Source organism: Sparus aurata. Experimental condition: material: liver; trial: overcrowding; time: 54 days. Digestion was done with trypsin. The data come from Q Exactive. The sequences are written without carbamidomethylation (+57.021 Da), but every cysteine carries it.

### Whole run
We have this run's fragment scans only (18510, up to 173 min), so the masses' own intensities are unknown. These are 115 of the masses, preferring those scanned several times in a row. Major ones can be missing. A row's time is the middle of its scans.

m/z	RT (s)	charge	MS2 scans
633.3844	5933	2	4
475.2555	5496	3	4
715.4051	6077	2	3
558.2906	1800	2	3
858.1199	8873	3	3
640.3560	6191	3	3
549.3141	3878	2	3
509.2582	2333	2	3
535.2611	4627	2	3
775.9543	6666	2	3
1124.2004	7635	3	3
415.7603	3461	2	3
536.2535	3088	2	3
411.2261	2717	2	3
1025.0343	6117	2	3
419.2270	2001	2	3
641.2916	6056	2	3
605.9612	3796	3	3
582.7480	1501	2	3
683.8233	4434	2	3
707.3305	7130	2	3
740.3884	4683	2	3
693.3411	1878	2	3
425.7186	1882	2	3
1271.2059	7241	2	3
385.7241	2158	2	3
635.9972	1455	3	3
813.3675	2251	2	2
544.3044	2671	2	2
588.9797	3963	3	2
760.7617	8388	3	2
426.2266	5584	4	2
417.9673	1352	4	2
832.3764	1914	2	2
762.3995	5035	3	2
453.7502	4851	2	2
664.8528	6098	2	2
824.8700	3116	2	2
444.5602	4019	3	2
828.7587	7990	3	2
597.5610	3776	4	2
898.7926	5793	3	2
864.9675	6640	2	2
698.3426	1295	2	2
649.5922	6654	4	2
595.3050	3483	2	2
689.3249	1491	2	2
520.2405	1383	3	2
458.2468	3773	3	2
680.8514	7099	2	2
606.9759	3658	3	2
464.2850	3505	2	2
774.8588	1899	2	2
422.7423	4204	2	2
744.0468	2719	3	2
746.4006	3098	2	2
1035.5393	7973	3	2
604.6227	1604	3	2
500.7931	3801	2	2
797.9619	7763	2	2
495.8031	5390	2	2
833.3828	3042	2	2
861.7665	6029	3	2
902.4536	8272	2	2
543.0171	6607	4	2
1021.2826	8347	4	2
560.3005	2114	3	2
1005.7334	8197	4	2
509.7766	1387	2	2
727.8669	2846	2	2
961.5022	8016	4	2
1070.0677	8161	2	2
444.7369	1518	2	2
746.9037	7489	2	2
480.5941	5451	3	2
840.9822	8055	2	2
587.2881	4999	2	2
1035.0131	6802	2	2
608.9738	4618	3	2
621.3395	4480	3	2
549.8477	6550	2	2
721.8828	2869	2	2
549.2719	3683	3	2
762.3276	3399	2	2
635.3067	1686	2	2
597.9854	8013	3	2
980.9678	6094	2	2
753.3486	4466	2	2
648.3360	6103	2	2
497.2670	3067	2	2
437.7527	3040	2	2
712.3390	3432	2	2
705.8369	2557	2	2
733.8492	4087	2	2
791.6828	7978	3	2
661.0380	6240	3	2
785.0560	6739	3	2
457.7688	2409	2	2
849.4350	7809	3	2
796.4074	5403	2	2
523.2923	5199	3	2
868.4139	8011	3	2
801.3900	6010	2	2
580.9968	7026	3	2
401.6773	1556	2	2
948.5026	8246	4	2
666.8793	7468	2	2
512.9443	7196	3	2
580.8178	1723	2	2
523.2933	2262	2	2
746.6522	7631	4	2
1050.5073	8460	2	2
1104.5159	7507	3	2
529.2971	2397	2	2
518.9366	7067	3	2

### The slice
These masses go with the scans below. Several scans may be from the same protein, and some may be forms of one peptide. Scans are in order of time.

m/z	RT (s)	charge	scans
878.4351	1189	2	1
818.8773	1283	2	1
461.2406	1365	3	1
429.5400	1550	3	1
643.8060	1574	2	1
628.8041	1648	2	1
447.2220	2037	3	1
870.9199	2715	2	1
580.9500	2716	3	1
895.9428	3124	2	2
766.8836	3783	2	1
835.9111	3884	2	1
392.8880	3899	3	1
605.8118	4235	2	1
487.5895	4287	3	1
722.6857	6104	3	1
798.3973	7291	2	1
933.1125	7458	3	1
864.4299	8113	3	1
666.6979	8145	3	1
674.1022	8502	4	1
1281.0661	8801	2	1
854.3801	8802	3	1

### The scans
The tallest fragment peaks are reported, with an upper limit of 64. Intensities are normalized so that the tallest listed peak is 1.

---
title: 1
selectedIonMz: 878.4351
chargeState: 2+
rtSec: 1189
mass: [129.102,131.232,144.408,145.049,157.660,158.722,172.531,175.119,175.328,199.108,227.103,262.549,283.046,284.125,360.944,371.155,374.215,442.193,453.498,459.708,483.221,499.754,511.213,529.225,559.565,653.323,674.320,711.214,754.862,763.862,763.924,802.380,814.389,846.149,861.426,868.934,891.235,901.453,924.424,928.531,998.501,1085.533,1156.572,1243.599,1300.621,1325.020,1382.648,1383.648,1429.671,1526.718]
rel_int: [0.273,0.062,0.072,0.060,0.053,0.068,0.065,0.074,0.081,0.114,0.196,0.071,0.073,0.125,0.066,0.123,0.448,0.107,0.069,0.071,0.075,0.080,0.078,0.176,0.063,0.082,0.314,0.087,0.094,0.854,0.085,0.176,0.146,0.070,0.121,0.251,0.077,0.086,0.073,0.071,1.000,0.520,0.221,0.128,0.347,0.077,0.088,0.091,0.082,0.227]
Peptide candidates:
  KTPEGSASPVQGQDGAAR | 0.99
Protein: Mitochondrial import receptor subunit TOM70 (TOMM70, A0A671WCC5)
Peak assignments: 998.501 (y10), 763.862 (y16++), 1085.533 (y11), 374.215 (y4), 1300.621 (y14), 674.320 (y7), 1526.718 (y16), 1156.572 (y12), 227.103 (int. PE), 802.380 (y8), 529.225 (int. PEGSAS), 814.389 (y17++), 1243.599 (y13), 284.125 (int. PEG), 371.155 (int. PEGS), 199.108 (int. TP), 442.193 (int. PEGSA), 754.862 (y16-H2O++), 1383.648 (b14 M+1), 1382.648 (b14), 901.453 (y9), 653.323 (b7-H2O), 1429.671 (y15), 499.754 (y10++), 175.119 (y1)

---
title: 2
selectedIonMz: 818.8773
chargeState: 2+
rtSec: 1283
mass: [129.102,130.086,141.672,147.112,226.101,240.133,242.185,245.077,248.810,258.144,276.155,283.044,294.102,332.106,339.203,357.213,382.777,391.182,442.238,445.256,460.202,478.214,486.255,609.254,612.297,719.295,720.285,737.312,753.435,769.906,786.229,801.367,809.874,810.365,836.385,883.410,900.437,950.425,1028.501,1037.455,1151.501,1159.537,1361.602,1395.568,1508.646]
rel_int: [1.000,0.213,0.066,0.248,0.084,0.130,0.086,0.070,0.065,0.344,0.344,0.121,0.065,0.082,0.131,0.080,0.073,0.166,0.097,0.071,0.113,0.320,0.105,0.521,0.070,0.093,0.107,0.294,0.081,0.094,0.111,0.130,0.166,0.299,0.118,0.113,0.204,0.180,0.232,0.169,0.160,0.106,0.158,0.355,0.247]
Peptide candidates:
  KLDENSNVQMSDEK | 0.99
Protein: Cytochrome P450 1A1 (cyp1a1, O42457)
Peak assignments: 129.102 (y1-H2O), 609.254 (y5), 1395.568 (y12), 258.144 (y2-H2O), 276.155 (y2), 478.214 (y4), 810.365 (precursor-NH3++), 737.312 (y6), 147.112 (y1), 1508.646 (y13), 1028.501 (b9), 130.086 (y1-NH3), 900.437 (b8), 950.425 (y8), 1037.455 (y9), 809.874 (precursor-H2O++), 391.182 (y3), 1151.501 (y10), 1361.602 (b12), 339.203 (b3-H2O), 801.367 (b7), 836.385 (y7), 883.410 (b8-NH3), 460.202 (y4-H2O), 720.285 (y6-NH3), 1159.537 (b10), 486.255 (b4), 719.295 (y6-H2O), 242.185 (b2), 332.106 (int. SDE), 357.213 (b3), 245.077 (int. DE)

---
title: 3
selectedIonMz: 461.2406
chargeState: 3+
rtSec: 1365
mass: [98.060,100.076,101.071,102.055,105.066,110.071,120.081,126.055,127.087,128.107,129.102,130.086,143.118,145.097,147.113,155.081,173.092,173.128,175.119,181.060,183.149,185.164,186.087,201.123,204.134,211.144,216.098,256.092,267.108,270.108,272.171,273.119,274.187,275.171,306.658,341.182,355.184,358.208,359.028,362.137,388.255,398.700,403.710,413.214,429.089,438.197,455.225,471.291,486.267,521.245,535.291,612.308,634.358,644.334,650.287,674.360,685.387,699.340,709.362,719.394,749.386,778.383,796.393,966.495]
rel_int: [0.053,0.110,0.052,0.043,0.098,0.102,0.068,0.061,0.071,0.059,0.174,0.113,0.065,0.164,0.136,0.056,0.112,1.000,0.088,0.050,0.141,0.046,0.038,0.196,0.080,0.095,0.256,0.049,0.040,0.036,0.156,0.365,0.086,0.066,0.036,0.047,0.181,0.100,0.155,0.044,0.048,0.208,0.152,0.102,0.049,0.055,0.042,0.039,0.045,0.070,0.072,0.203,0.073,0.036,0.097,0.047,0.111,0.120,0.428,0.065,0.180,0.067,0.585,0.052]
Peptide candidates:
  SLSQGIPSAQHEK | 0.99
Protein: Very long-chain specific acyl-CoA dehydrogenase, mitochondrial (ACADVL, A0A671WET0)
Peak assignments: 173.128 (a2), 796.393 (y7), 273.119 (int. SQG), 398.700 (y7++), 612.308 (y5), 201.123 (b2), 129.102 (y1-H2O), 147.113 (y1), 699.340 (y6), 130.086 (y1-NH3), 110.071 (immonium H), 413.214 (y3), 650.287 (int. PSAQHE), 521.245 (int. PSAQH), 778.383 (y7-H2O), 101.071 (immonium Q), 966.495 (y9), 102.055 (immonium E), 455.225 (b5-H2O), 306.658 (y5++)

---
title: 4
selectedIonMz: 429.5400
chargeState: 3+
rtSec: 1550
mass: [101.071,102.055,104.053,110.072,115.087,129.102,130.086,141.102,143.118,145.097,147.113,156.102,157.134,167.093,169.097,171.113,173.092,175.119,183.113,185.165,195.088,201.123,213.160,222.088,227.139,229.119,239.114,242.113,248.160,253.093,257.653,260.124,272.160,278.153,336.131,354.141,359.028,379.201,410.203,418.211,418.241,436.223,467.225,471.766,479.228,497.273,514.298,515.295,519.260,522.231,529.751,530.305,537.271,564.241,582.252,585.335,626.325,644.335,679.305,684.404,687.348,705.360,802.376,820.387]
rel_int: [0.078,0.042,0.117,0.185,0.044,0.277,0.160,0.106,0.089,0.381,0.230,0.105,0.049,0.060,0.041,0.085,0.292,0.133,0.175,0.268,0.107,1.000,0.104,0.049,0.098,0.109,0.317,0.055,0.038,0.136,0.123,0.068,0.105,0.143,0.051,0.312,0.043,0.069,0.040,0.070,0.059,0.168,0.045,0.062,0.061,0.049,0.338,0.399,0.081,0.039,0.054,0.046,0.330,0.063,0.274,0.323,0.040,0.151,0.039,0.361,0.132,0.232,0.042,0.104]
Peptide candidates:
  DITHDPATGTMK | 0.99
Protein: Cellular retinoic acid-binding protein 1 (rbp5, A0A671WK85)
Peak assignments: 201.123 (a2), 537.271 (y5), 354.141 (int. THD), 129.102 (y1-H2O), 582.252 (b5), 705.360 (y7), 147.113 (y1), 110.072 (immonium H), 436.223 (y4), 130.086 (y1-NH3), 278.153 (y2), 687.348 (y7-H2O), 104.053 (immonium M), 229.119 (b2), 820.387 (y8), 519.260 (y5-H2O), 418.211 (y4-H2O), 379.201 (y3), 260.124 (int. TGT), 564.241 (b5-H2O), 479.228 (y9++), 242.113 (int. TGT-H2O), 529.751 (y10++), 336.131 (int. THD-H2O), 467.225 (b4), 802.376 (y8-H2O), 679.305 (b6)
Probably mixed in: TAVAPIER (2+, m/z 428.75): 173.092 (b2), 175.119 (y1), 272.160 (b3), 514.298 (y4), 585.335 (y5), 684.404 (y6)

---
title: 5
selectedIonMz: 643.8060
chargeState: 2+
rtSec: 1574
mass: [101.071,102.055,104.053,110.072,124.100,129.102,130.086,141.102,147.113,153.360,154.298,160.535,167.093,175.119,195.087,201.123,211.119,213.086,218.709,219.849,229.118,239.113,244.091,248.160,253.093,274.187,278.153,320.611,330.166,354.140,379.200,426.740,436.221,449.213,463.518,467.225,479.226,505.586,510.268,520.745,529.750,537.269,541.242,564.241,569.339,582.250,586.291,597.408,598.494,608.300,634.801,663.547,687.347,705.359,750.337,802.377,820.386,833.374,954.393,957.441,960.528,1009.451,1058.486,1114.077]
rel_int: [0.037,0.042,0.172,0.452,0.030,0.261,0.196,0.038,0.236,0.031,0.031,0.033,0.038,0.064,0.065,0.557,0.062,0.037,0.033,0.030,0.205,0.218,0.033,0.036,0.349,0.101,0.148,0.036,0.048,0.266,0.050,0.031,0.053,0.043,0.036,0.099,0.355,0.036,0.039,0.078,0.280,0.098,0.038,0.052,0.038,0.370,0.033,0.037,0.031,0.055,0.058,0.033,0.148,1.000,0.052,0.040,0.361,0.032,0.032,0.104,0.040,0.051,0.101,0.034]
Same neutral mass as scan 4, in a different charge state and at about the same time. Recurring here: scan 4's y2, y3, y4, y5, y7, y8, y9++ and y10++.
Peptide candidates:
  DITHDPATGTMK | 0.99
Protein: Cellular retinoic acid-binding protein 1 (rbp5, A0A671WK85)
Peak assignments: 705.359 (y7), 201.123 (a2), 110.072 (immonium H), 582.250 (b5), 820.386 (y8), 479.226 (y9++), 253.093 (int. HD), 529.750 (y10++), 354.140 (int. THD), 129.102 (y1-H2O), 147.113 (y1), 239.113 (int. TH), 229.118 (b2), 130.086 (y1-NH3), 104.053 (immonium M), 278.153 (y2), 687.347 (y7-H2O), 957.441 (y9), 1058.486 (y10), 467.225 (b4), 537.269 (y5), 520.745 (y10-H2O++), 211.119 (int. TH-CO), 634.801 (precursor-H2O++), 608.300 (y6), 436.221 (y4), 750.337 (b7), 564.241 (b5-H2O), 1009.451 (b10), 379.200 (y3), 330.166 (b3), 449.213 (b4-H2O), 802.377 (y8-H2O), 213.086 (int. DP), 586.291 (y11++), 833.374 (b8-H2O)

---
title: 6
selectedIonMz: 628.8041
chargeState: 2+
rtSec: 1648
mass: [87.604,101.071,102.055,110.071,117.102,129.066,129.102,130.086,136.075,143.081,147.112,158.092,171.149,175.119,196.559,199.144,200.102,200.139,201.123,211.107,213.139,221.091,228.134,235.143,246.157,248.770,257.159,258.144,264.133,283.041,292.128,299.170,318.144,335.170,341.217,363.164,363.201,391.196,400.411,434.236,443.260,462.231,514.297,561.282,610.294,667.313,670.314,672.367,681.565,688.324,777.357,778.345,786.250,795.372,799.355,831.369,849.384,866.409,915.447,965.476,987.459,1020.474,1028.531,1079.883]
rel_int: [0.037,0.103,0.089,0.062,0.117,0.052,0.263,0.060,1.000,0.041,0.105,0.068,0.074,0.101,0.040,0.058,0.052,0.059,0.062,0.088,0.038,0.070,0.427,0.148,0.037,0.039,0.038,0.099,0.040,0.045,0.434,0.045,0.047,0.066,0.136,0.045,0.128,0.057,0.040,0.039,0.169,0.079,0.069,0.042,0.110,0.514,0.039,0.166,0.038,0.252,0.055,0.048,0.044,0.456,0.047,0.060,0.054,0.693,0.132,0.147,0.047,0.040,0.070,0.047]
Peptide candidates:
  AGYVAQGSNYAR | 0.99
Protein: Uridylate-specific endoribonuclease (LOC115571931, A0A671VCX5)
Peak assignments: 136.075 (immonium Y), 866.409 (y8), 667.313 (y6), 795.372 (y7), 292.128 (b3), 965.476 (y9), 363.201 (a4), 610.294 (y5), 101.071 (a2), 175.119 (y1), 462.231 (b5), 221.091 (int. GY), 158.092 (y1-NH3), 391.196 (b4), 777.357 (y7-H2O), 849.384 (y8-NH3), 200.102 (int. AQ), 129.066 (b2), 778.345 (y7-NH3), 299.170 (int. VAQ), 264.133 (a3), 434.236 (a5), 246.157 (y2)

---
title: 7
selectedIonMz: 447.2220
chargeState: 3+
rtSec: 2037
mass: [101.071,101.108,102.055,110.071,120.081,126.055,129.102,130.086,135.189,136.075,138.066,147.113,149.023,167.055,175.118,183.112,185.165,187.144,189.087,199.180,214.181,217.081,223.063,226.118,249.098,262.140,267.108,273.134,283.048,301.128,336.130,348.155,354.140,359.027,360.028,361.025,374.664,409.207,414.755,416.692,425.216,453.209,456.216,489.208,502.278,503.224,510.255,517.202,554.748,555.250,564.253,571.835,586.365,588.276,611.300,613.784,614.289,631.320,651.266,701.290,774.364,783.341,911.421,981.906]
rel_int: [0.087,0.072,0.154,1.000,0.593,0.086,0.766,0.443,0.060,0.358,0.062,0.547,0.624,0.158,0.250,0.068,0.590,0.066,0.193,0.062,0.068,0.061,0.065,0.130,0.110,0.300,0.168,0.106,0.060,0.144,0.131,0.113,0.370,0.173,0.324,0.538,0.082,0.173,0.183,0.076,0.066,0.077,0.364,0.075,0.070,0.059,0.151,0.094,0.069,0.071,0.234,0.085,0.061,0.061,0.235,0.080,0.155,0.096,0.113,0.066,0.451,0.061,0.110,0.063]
Peptide candidates:
  IVSEHYTTFDK | 0.99
Protein: Cytochrome P450 1A1 (cyp1a1, O42457)
Peak assignments: 110.071 (immonium H), 129.102 (y1-H2O), 120.081 (immonium F), 185.165 (a2), 147.113 (y1), 774.364 (y6), 130.086 (y1-NH3), 354.140 (int. SEH), 456.216 (y7++), 136.075 (immonium Y), 262.140 (y2), 611.300 (y5), 564.253 (y9++), 189.087 (int. SE-CO), 409.207 (y3), 267.108 (int. EH), 102.055 (immonium E), 510.255 (y4), 301.128 (int. HY), 336.130 (int. SEH-H2O), 911.421 (y7), 249.098 (int. EH-H2O), 273.134 (int. HY-CO), 517.202 (int. SEHY), 613.784 (y10++), 453.209 (int. VSEH), 101.108 (immonium K), 555.250 (y9-H2O++), 217.081 (int. SE), 588.276 (b10-H2O++), 503.224 (int. HYTT)

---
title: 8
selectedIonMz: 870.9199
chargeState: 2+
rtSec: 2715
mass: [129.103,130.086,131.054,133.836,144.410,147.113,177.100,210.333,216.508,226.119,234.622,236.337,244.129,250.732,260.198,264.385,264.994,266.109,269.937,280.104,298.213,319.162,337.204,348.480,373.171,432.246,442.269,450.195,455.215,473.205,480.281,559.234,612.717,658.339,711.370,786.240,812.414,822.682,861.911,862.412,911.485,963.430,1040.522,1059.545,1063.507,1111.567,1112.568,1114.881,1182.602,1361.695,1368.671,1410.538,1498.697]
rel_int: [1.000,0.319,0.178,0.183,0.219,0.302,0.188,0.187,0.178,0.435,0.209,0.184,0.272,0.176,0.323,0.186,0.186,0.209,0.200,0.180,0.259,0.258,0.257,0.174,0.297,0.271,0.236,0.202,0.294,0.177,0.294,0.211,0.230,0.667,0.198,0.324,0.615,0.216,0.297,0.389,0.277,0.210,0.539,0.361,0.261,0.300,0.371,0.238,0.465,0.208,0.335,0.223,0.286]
Peptide candidates:
  DKEGEAAEVTGSSGYLK | 0.99
Protein: Mitochondrial import receptor subunit TOM70 (TOMM70, A0A671WCC5)
Peak assignments: 129.103 (y1-H2O), 812.414 (y8), 1040.522 (y10), 1182.602 (y12), 226.119 (b2-H2O), 862.412 (precursor-NH3++), 1112.568 (y11 M+1), 1368.671 (y14), 260.198 (y2), 130.086 (y1-NH3), 147.113 (y1), 1111.567 (y11), 373.171 (b3), 861.911 (precursor-H2O++), 480.281 (y4), 911.485 (y9), 244.129 (b2), 559.234 (b5), 711.370 (y7)

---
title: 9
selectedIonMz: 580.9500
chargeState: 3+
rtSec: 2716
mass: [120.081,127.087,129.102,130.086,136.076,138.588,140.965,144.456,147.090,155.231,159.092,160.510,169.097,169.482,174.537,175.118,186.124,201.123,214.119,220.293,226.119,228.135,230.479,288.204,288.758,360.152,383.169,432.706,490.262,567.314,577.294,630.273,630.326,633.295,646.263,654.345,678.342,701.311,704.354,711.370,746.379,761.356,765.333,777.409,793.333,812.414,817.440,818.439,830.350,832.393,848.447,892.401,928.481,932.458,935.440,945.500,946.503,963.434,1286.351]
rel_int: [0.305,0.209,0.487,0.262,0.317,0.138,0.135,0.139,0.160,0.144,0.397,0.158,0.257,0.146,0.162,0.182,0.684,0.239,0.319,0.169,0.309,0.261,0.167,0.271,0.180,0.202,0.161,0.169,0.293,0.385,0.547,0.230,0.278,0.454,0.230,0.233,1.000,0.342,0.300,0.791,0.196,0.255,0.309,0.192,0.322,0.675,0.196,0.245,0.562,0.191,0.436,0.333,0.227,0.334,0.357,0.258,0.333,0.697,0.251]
Peptide candidates:
  DKEGEAAEVTGSSGYLK | 0.90
Protein: Mitochondrial import receptor subunit TOM70 (TOMM70, A0A671WCC5)
Peak assignments: 711.370 (y7), 812.414 (y8), 830.350 (b8), 129.102 (y1-H2O), 567.314 (y5), 701.311 (b7), 136.076 (immonium Y), 226.119 (b2-H2O), 130.086 (y1-NH3), 654.345 (y6), 630.273 (b6)

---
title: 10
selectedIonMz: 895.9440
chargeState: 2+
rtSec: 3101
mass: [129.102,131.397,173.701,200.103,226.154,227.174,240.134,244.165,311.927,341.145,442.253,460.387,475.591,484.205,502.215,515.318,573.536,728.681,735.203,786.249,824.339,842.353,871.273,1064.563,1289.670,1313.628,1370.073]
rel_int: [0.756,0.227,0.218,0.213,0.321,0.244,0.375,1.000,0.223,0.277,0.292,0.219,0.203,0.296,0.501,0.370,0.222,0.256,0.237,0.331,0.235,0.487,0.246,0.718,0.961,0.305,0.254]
Peptide candidates:
  EKEDPQN[+0.9840]GTYIGLTPK | 0.90
Protein: Lysosome membrane protein 2-like (LOC115592573, A0A671V3F1)
Peak assignments: 244.165 (y2), 1289.670 (y12), 129.102 (y1-H2O), 1064.563 (y10), 502.215 (b4), 842.353 (b7), 240.134 (b2-H2O), 515.318 (y5), 226.154 (y2-H2O), 484.205 (b4-H2O), 341.145 (int. DPQ), 824.339 (b7-H2O)

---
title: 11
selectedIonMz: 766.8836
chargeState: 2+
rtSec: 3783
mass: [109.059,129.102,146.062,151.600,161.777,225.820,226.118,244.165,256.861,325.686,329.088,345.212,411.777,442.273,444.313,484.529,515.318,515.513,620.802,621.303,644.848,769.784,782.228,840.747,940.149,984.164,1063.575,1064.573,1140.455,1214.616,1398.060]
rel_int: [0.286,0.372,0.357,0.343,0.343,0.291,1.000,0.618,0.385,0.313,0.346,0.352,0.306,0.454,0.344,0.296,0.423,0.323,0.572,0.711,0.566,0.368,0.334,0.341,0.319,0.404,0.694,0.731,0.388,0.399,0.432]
Peptide candidates:
  EDPQNGTYIGLTPK | 0.90
Protein: Lysosome membrane protein 2-like (LOC115592573, A0A671V3F1)
Peak assignments: 1064.573 (y10 M+1), 1063.575 (y10), 244.165 (y2), 644.848 (y12++), 515.318 (y5), 129.102 (y1-H2O), 345.212 (y3)

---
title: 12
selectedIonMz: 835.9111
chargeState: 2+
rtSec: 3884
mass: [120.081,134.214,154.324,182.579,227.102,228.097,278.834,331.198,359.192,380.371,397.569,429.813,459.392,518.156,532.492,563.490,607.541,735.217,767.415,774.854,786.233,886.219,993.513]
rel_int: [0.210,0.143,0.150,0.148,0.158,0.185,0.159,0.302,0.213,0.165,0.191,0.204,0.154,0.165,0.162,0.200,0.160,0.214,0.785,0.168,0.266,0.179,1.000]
Peptide candidates:
  TSGIFGDPEPPAQAQR | 0.60
Protein: Jupiter microtubule associated homolog 2 (JPT2, A0A671VQQ8), if the peptide is right
Peak assignments: 993.513 (y9), 767.415 (y7), 331.198 (a4), 359.192 (b4), 120.081 (immonium F), 228.097 (b3-H2O), 227.102 (int. PE)

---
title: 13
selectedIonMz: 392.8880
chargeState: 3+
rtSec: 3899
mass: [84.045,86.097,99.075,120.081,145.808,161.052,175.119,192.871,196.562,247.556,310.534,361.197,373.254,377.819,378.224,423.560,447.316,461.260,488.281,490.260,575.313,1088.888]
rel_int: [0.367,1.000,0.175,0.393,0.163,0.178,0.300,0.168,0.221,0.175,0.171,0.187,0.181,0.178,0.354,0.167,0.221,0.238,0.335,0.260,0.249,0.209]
Peptide candidates:
  RGFQLSDVVR | 0.99
Protein: allantoinase (zgc:103559, A0A671VRV0)
Peak assignments: 86.097 (immonium L/I), 120.081 (immonium F), 84.045 (immonium Q-NH3), 488.281 (y4), 175.119 (y1), 575.313 (y5), 361.197 (b3), 373.254 (y3)

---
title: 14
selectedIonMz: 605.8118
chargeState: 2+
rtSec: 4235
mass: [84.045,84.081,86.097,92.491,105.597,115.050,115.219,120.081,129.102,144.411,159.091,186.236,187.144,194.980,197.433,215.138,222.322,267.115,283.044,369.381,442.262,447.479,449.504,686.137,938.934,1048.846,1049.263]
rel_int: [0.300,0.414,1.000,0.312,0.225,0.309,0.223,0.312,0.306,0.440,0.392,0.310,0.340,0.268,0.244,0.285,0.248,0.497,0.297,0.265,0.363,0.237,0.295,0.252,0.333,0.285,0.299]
Peptide candidates: none found

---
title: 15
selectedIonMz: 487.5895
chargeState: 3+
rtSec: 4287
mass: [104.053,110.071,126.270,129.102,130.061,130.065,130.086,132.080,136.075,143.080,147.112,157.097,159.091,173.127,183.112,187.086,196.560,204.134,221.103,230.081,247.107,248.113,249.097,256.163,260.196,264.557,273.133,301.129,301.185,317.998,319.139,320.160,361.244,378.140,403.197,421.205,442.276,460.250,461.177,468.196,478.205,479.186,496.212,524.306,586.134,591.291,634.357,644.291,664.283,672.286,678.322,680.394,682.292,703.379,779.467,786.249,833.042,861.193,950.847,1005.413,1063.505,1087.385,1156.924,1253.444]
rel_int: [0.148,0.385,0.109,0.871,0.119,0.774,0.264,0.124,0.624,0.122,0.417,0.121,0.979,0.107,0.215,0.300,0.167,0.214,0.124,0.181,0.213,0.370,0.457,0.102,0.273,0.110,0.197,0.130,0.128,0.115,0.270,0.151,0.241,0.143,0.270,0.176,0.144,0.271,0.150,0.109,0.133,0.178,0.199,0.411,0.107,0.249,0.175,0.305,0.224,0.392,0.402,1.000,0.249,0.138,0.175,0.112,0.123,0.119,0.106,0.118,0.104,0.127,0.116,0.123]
Peptide candidates:
  QHETWVGVYTLK | 0.99
Protein: Mammalian ependymin-related protein 1 (EPDR1, A0A671X211)
Peak assignments: 680.394 (y6), 159.091 (immonium W), 129.102 (y1-H2O), 136.075 (immonium Y), 249.097 (b2-NH3), 147.112 (y1), 524.306 (y4), 110.071 (immonium H), 248.113 (b2-H2O), 260.196 (y2), 130.086 (y1-NH3), 682.292 (b5), 361.244 (y3), 664.283 (b5-H2O), 496.212 (b4), 479.186 (b4-NH3), 421.205 (int. GVYT), 779.467 (y7), 320.160 (int. GVY), 378.140 (b3-NH3), 478.205 (b4-H2O), 157.097 (int. VG), 256.163 (int. VGV)
Probably mixed in: HYGAGWLSMANAGK (3+, m/z 488.23): 204.134 (y2), 301.129 (b2), 460.250 (y5), 591.291 (y6), 672.286 (b6), 678.322 (y7)

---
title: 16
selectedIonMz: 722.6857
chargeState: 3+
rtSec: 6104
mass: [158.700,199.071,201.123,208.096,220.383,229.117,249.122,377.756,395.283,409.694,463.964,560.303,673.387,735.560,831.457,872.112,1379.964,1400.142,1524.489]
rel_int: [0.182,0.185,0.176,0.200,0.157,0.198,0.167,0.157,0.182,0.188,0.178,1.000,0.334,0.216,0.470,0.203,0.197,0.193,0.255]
Peptide candidates:
  EVIDQETYDEISALPTSQK | 0.60
Protein: PYD and CARD domain containing (LOC115567534, A0A671Y652), if the peptide is right
Peak assignments: 560.303 (y5), 831.457 (y8), 673.387 (y6), 229.117 (b2), 201.123 (a2)

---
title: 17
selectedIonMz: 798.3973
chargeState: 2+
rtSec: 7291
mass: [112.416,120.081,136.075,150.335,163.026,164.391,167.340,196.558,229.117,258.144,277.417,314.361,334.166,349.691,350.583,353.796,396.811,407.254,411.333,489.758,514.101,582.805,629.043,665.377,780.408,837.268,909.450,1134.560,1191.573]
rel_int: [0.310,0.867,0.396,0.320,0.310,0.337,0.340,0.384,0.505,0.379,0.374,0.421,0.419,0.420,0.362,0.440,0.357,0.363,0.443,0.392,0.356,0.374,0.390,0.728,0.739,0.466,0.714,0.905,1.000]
Peptide candidates:
  IGSFGPQEDVLFMR | 0.90
Protein: acetyl-CoA carboxylase (ACACA, A0A671USZ3)
Peak assignments: 1191.573 (y10), 1134.560 (y9), 120.081 (immonium F), 780.408 (y6), 665.377 (y5), 909.450 (y7), 258.144 (b3)

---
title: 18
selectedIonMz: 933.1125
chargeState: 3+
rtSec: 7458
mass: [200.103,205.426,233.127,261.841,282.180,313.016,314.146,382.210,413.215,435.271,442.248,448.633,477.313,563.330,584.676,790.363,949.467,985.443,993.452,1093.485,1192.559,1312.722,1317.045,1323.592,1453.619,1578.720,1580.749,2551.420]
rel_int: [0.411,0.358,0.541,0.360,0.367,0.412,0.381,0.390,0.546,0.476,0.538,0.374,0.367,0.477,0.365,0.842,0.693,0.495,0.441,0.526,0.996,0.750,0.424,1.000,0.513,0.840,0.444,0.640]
Peptide candidates:
  GQVQTAQVFPYPSAMNEEQEQFLR | 0.90
Protein: Very long-chain specific acyl-CoA dehydrogenase, mitochondrial (ACADVL, A0A671WET0)
Peak assignments: 1323.592 (y10), 1192.559 (y9), 1578.720 (y13), 949.467 (y7), 413.215 (b4), 563.330 (y4), 435.271 (y3), 993.452 (y16++)

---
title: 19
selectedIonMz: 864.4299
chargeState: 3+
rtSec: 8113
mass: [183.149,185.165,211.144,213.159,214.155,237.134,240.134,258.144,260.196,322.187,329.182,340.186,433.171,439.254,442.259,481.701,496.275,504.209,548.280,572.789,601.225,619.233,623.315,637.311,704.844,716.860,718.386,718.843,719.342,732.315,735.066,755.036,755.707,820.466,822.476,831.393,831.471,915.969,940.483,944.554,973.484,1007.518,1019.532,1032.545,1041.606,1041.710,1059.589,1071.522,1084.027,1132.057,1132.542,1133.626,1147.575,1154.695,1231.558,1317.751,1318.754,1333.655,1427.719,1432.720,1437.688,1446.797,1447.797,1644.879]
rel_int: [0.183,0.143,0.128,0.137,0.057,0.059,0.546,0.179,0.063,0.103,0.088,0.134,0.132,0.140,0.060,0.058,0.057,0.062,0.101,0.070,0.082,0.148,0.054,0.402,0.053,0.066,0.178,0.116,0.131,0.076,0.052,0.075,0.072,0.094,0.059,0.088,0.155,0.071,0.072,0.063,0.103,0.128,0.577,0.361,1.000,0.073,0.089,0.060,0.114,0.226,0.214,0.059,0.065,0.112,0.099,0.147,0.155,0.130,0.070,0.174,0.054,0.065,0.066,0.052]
Peptide candidates:
  GSLAPGYDADLVVWDPDREFQIK | 0.99
Protein: allantoinase (zgc:103559, A0A671VRV0)
Peak assignments: 240.134 (b3-H2O), 1032.545 (y8), 1132.057 (y19++), 258.144 (b3), 1432.720 (y11), 619.233 (int. PGYDAD), 433.171 (int. PGYD), 1333.655 (y10), 973.484 (y16++), 820.466 (y6), 329.182 (b4), 915.969 (y15++), 716.860 (y11++), 1147.575 (y9), 260.196 (y2), 504.209 (int. PGYDA), 1644.879 (y13)
Probably mixed in: VIVHDDTLNHEYLPILGLPEFR (3+, m/z 864.13): 213.159 (b2), 322.187 (y2), 548.280 (y4), 718.386 (y6), 831.471 (y7), 944.554 (y8), 1007.518 (b9), 1041.606 (y9), 1154.695 (y10), 1317.751 (y11), 1446.797 (y12)

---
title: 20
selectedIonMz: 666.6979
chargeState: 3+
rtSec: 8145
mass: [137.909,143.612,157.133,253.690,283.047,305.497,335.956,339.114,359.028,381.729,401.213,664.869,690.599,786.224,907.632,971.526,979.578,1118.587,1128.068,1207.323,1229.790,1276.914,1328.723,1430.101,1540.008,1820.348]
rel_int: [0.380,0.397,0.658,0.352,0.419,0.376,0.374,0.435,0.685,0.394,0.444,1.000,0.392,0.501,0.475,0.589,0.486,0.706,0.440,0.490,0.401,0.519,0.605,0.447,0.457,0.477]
Peptide candidates:
  ALGELWPLFGGNLTKPER | 0.60
Protein: ATP-binding cassette sub-family D member 3 (ABCD3, A0A671Y0Z1), if the peptide is right
Peak assignments: 664.869 (y12++), 1118.587 (y10), 157.133 (a2), 1328.723 (y12), 971.526 (y9), 401.213 (y3)

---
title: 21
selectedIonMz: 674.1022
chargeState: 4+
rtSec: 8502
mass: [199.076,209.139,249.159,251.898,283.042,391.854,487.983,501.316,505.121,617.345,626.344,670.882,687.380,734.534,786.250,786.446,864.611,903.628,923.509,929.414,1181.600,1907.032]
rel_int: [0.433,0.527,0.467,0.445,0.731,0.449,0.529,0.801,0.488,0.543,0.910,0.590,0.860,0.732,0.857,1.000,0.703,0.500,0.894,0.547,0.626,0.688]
Peptide candidates:
  MQAERPDTMLGIVSGALHVADVNLR | 0.90
Protein: acetyl-CoA carboxylase (ACACA, A0A671USZ3)
Peak assignments: 786.446 (y7), 626.344 (y12++), 923.509 (y8), 687.380 (y6), 501.316 (y4), 929.414 (b8), 617.345 (y12-H2O++)

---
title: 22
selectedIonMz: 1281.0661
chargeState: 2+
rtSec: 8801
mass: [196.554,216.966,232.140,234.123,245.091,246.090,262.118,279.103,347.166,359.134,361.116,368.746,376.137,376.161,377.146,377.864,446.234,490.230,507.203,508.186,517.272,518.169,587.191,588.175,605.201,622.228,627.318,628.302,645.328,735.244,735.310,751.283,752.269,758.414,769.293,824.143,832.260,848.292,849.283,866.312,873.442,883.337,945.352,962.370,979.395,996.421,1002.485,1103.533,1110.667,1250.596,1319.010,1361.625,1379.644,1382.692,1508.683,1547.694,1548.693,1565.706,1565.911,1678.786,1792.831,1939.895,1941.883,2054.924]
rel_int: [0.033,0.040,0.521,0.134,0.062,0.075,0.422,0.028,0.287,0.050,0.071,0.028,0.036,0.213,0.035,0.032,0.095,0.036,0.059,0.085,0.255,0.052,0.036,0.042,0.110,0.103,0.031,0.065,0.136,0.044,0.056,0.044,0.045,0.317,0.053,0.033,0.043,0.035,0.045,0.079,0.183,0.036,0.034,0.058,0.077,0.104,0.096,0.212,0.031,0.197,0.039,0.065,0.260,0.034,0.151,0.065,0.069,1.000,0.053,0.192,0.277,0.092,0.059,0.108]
Peptide candidates:
  NFNMDFNIGEEFTEDLQAVDGR | 0.99
Protein: Cellular retinoic acid-binding protein 1 (rbp5, A0A671WK85)
Peak assignments: 1565.706 (y14), 232.140 (y2), 262.118 (b2), 758.414 (y7), 347.166 (y3), 1792.831 (y16), 1379.644 (y12), 517.272 (y5), 376.161 (b3), 1103.533 (y10), 1250.596 (y11), 1678.786 (y15), 873.442 (y8), 1508.683 (y13), 645.328 (y6), 234.123 (a2), 605.201 (b5-NH3), 2054.924 (y18), 996.421 (b8), 622.228 (b5), 1002.485 (y9), 446.234 (y4), 1939.895 (y17), 508.186 (int. FNMD), 866.312 (b7-NH3), 979.395 (b8-NH3), 246.090 (int. NM), 361.116 (int. NMD), 1548.693 (y14-H2O M+1), 1547.694 (y14-H2O), 628.302 (y6-NH3), 1361.625 (y12-H2O), 245.091 (b2-NH3), 507.203 (b4), 769.293 (b6), 359.134 (b3-NH3), 752.269 (b6-NH3), 751.283 (b6-H2O), 883.337 (b7), 490.230 (int. DFNI), 377.146 (int. DFN), 627.318 (y6-H2O)

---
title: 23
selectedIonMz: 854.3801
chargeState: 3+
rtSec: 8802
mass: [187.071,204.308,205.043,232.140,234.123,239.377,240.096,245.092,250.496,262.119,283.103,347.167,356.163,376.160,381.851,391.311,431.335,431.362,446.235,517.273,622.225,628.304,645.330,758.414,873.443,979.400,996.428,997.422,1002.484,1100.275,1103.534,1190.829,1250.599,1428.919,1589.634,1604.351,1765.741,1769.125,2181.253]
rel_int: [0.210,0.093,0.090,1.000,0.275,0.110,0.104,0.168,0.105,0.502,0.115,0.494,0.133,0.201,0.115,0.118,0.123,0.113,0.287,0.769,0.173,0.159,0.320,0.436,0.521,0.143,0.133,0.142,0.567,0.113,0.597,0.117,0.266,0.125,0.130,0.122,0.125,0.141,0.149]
Same neutral mass as scan 22, at another charge and at about the same time. Recurring here: that scan's y4, y5, y6, y7, y8, y9, y10 and y11.
Peptide candidates:
  NFNMDFNIGEEFTEDLQAVDGR | 0.99
Protein: Cellular retinoic acid-binding protein 1 (rbp5, A0A671WK85)
Peak assignments: 232.140 (y2), 517.273 (y5), 1103.534 (y10), 1002.484 (y9), 873.443 (y8), 262.119 (b2), 347.167 (y3), 758.414 (y7), 645.330 (y6), 446.235 (y4), 234.123 (a2), 1250.599 (y11), 187.071 (int. GE), 376.160 (b3), 622.225 (b5), 245.092 (b2-NH3), 628.304 (y6-NH3), 979.400 (b8-NH3), 997.422 (b8 M+1), 996.428 (b8)

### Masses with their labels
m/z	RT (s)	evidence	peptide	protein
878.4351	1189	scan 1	KTPEGSASPVQGQDGAAR	TOMM70
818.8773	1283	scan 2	KLDENSNVQMSDEK	cyp1a1
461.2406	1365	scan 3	SLSQGIPSAQHEK	ACADVL
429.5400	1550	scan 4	DITHDPATGTMK	rbp5
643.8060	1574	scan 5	DITHDPATGTMK	rbp5
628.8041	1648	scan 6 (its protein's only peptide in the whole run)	AGYVAQGSNYAR	Uridylate-specific endoribonuclease (A0A671VCX5) (rests on one peptide)
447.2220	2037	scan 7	IVSEHYTTFDK	cyp1a1
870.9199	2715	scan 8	DKEGEAAEVTGSSGYLK	TOMM70
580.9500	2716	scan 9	DKEGEAAEVTGSSGYLK	TOMM70
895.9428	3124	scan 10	EKEDPQN[+0.9840]GTYIGLTPK	Lysosome membrane protein 2-like (A0A671V3F1)
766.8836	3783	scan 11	EDPQNGTYIGLTPK	Lysosome membrane protein 2-like (A0A671V3F1)
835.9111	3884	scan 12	TSGIFGDPEPPAQAQR (uncertain)	JPT2, if the peptide is right
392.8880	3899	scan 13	RGFQLSDVVR	allantoinase (A0A671VRV0)
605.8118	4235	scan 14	unlabelled	-
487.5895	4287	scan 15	QHETWVGVYTLK	EPDR1
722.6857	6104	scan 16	EVIDQETYDEISALPTSQK (uncertain)	PYD and CARD domain containing (A0A671Y652), if the peptide is right
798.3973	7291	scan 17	IGSFGPQEDVLFMR	ACACA
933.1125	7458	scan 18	GQVQTAQVFPYPSAMNEEQEQFLR	ACADVL
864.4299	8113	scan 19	GSLAPGYDADLVVWDPDREFQIK	allantoinase (A0A671VRV0)
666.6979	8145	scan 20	ALGELWPLFGGNLTKPER (uncertain)	ABCD3, if the peptide is right
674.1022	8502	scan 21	MQAERPDTMLGIVSGALHVADVNLR	ACACA
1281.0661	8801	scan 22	NFNMDFNIGEEFTEDLQAVDGR	rbp5
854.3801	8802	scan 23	NFNMDFNIGEEFTEDLQAVDGR	rbp5

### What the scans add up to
- Scans 1, 8 and 9: 2 peptides of Mitochondrial import receptor subunit TOM70 (TOMM70, A0A671WCC5). These scans cover residues 54-71 and 255-271 of its 579 residues.
- Scans 2 and 7: 2 peptides of Cytochrome P450 1A1 (cyp1a1, O42457). These scans cover residues 270-280 and 298-311 of its 521 residues.
- Scans 3 and 18: 2 peptides of Very long-chain specific acyl-CoA dehydrogenase, mitochondrial (ACADVL, A0A671WET0). These scans cover residues 84-107 and 593-605 of its 659 residues.
- Scans 4, 5, 22 and 23: 2 peptides of Cellular retinoic acid-binding protein 1 (rbp5, A0A671WK85). These scans cover residues 43-54 and 63-84 of its 138 residues.
- Scans 10 and 11: 2 peptides of Lysosome membrane protein 2-like (LOC115592573, A0A671V3F1). These scans cover residues 499-514 of its 519 residues.
- Scans 13 and 19: 2 peptides of allantoinase (zgc:103559, A0A671VRV0). These scans cover residues 365-374 and 391-413 of its 471 residues.
- Scans 17 and 21: 2 peptides of acetyl-CoA carboxylase (ACACA, A0A671USZ3). These scans cover residues 610-634 and 1665-1678 of its 2324 residues.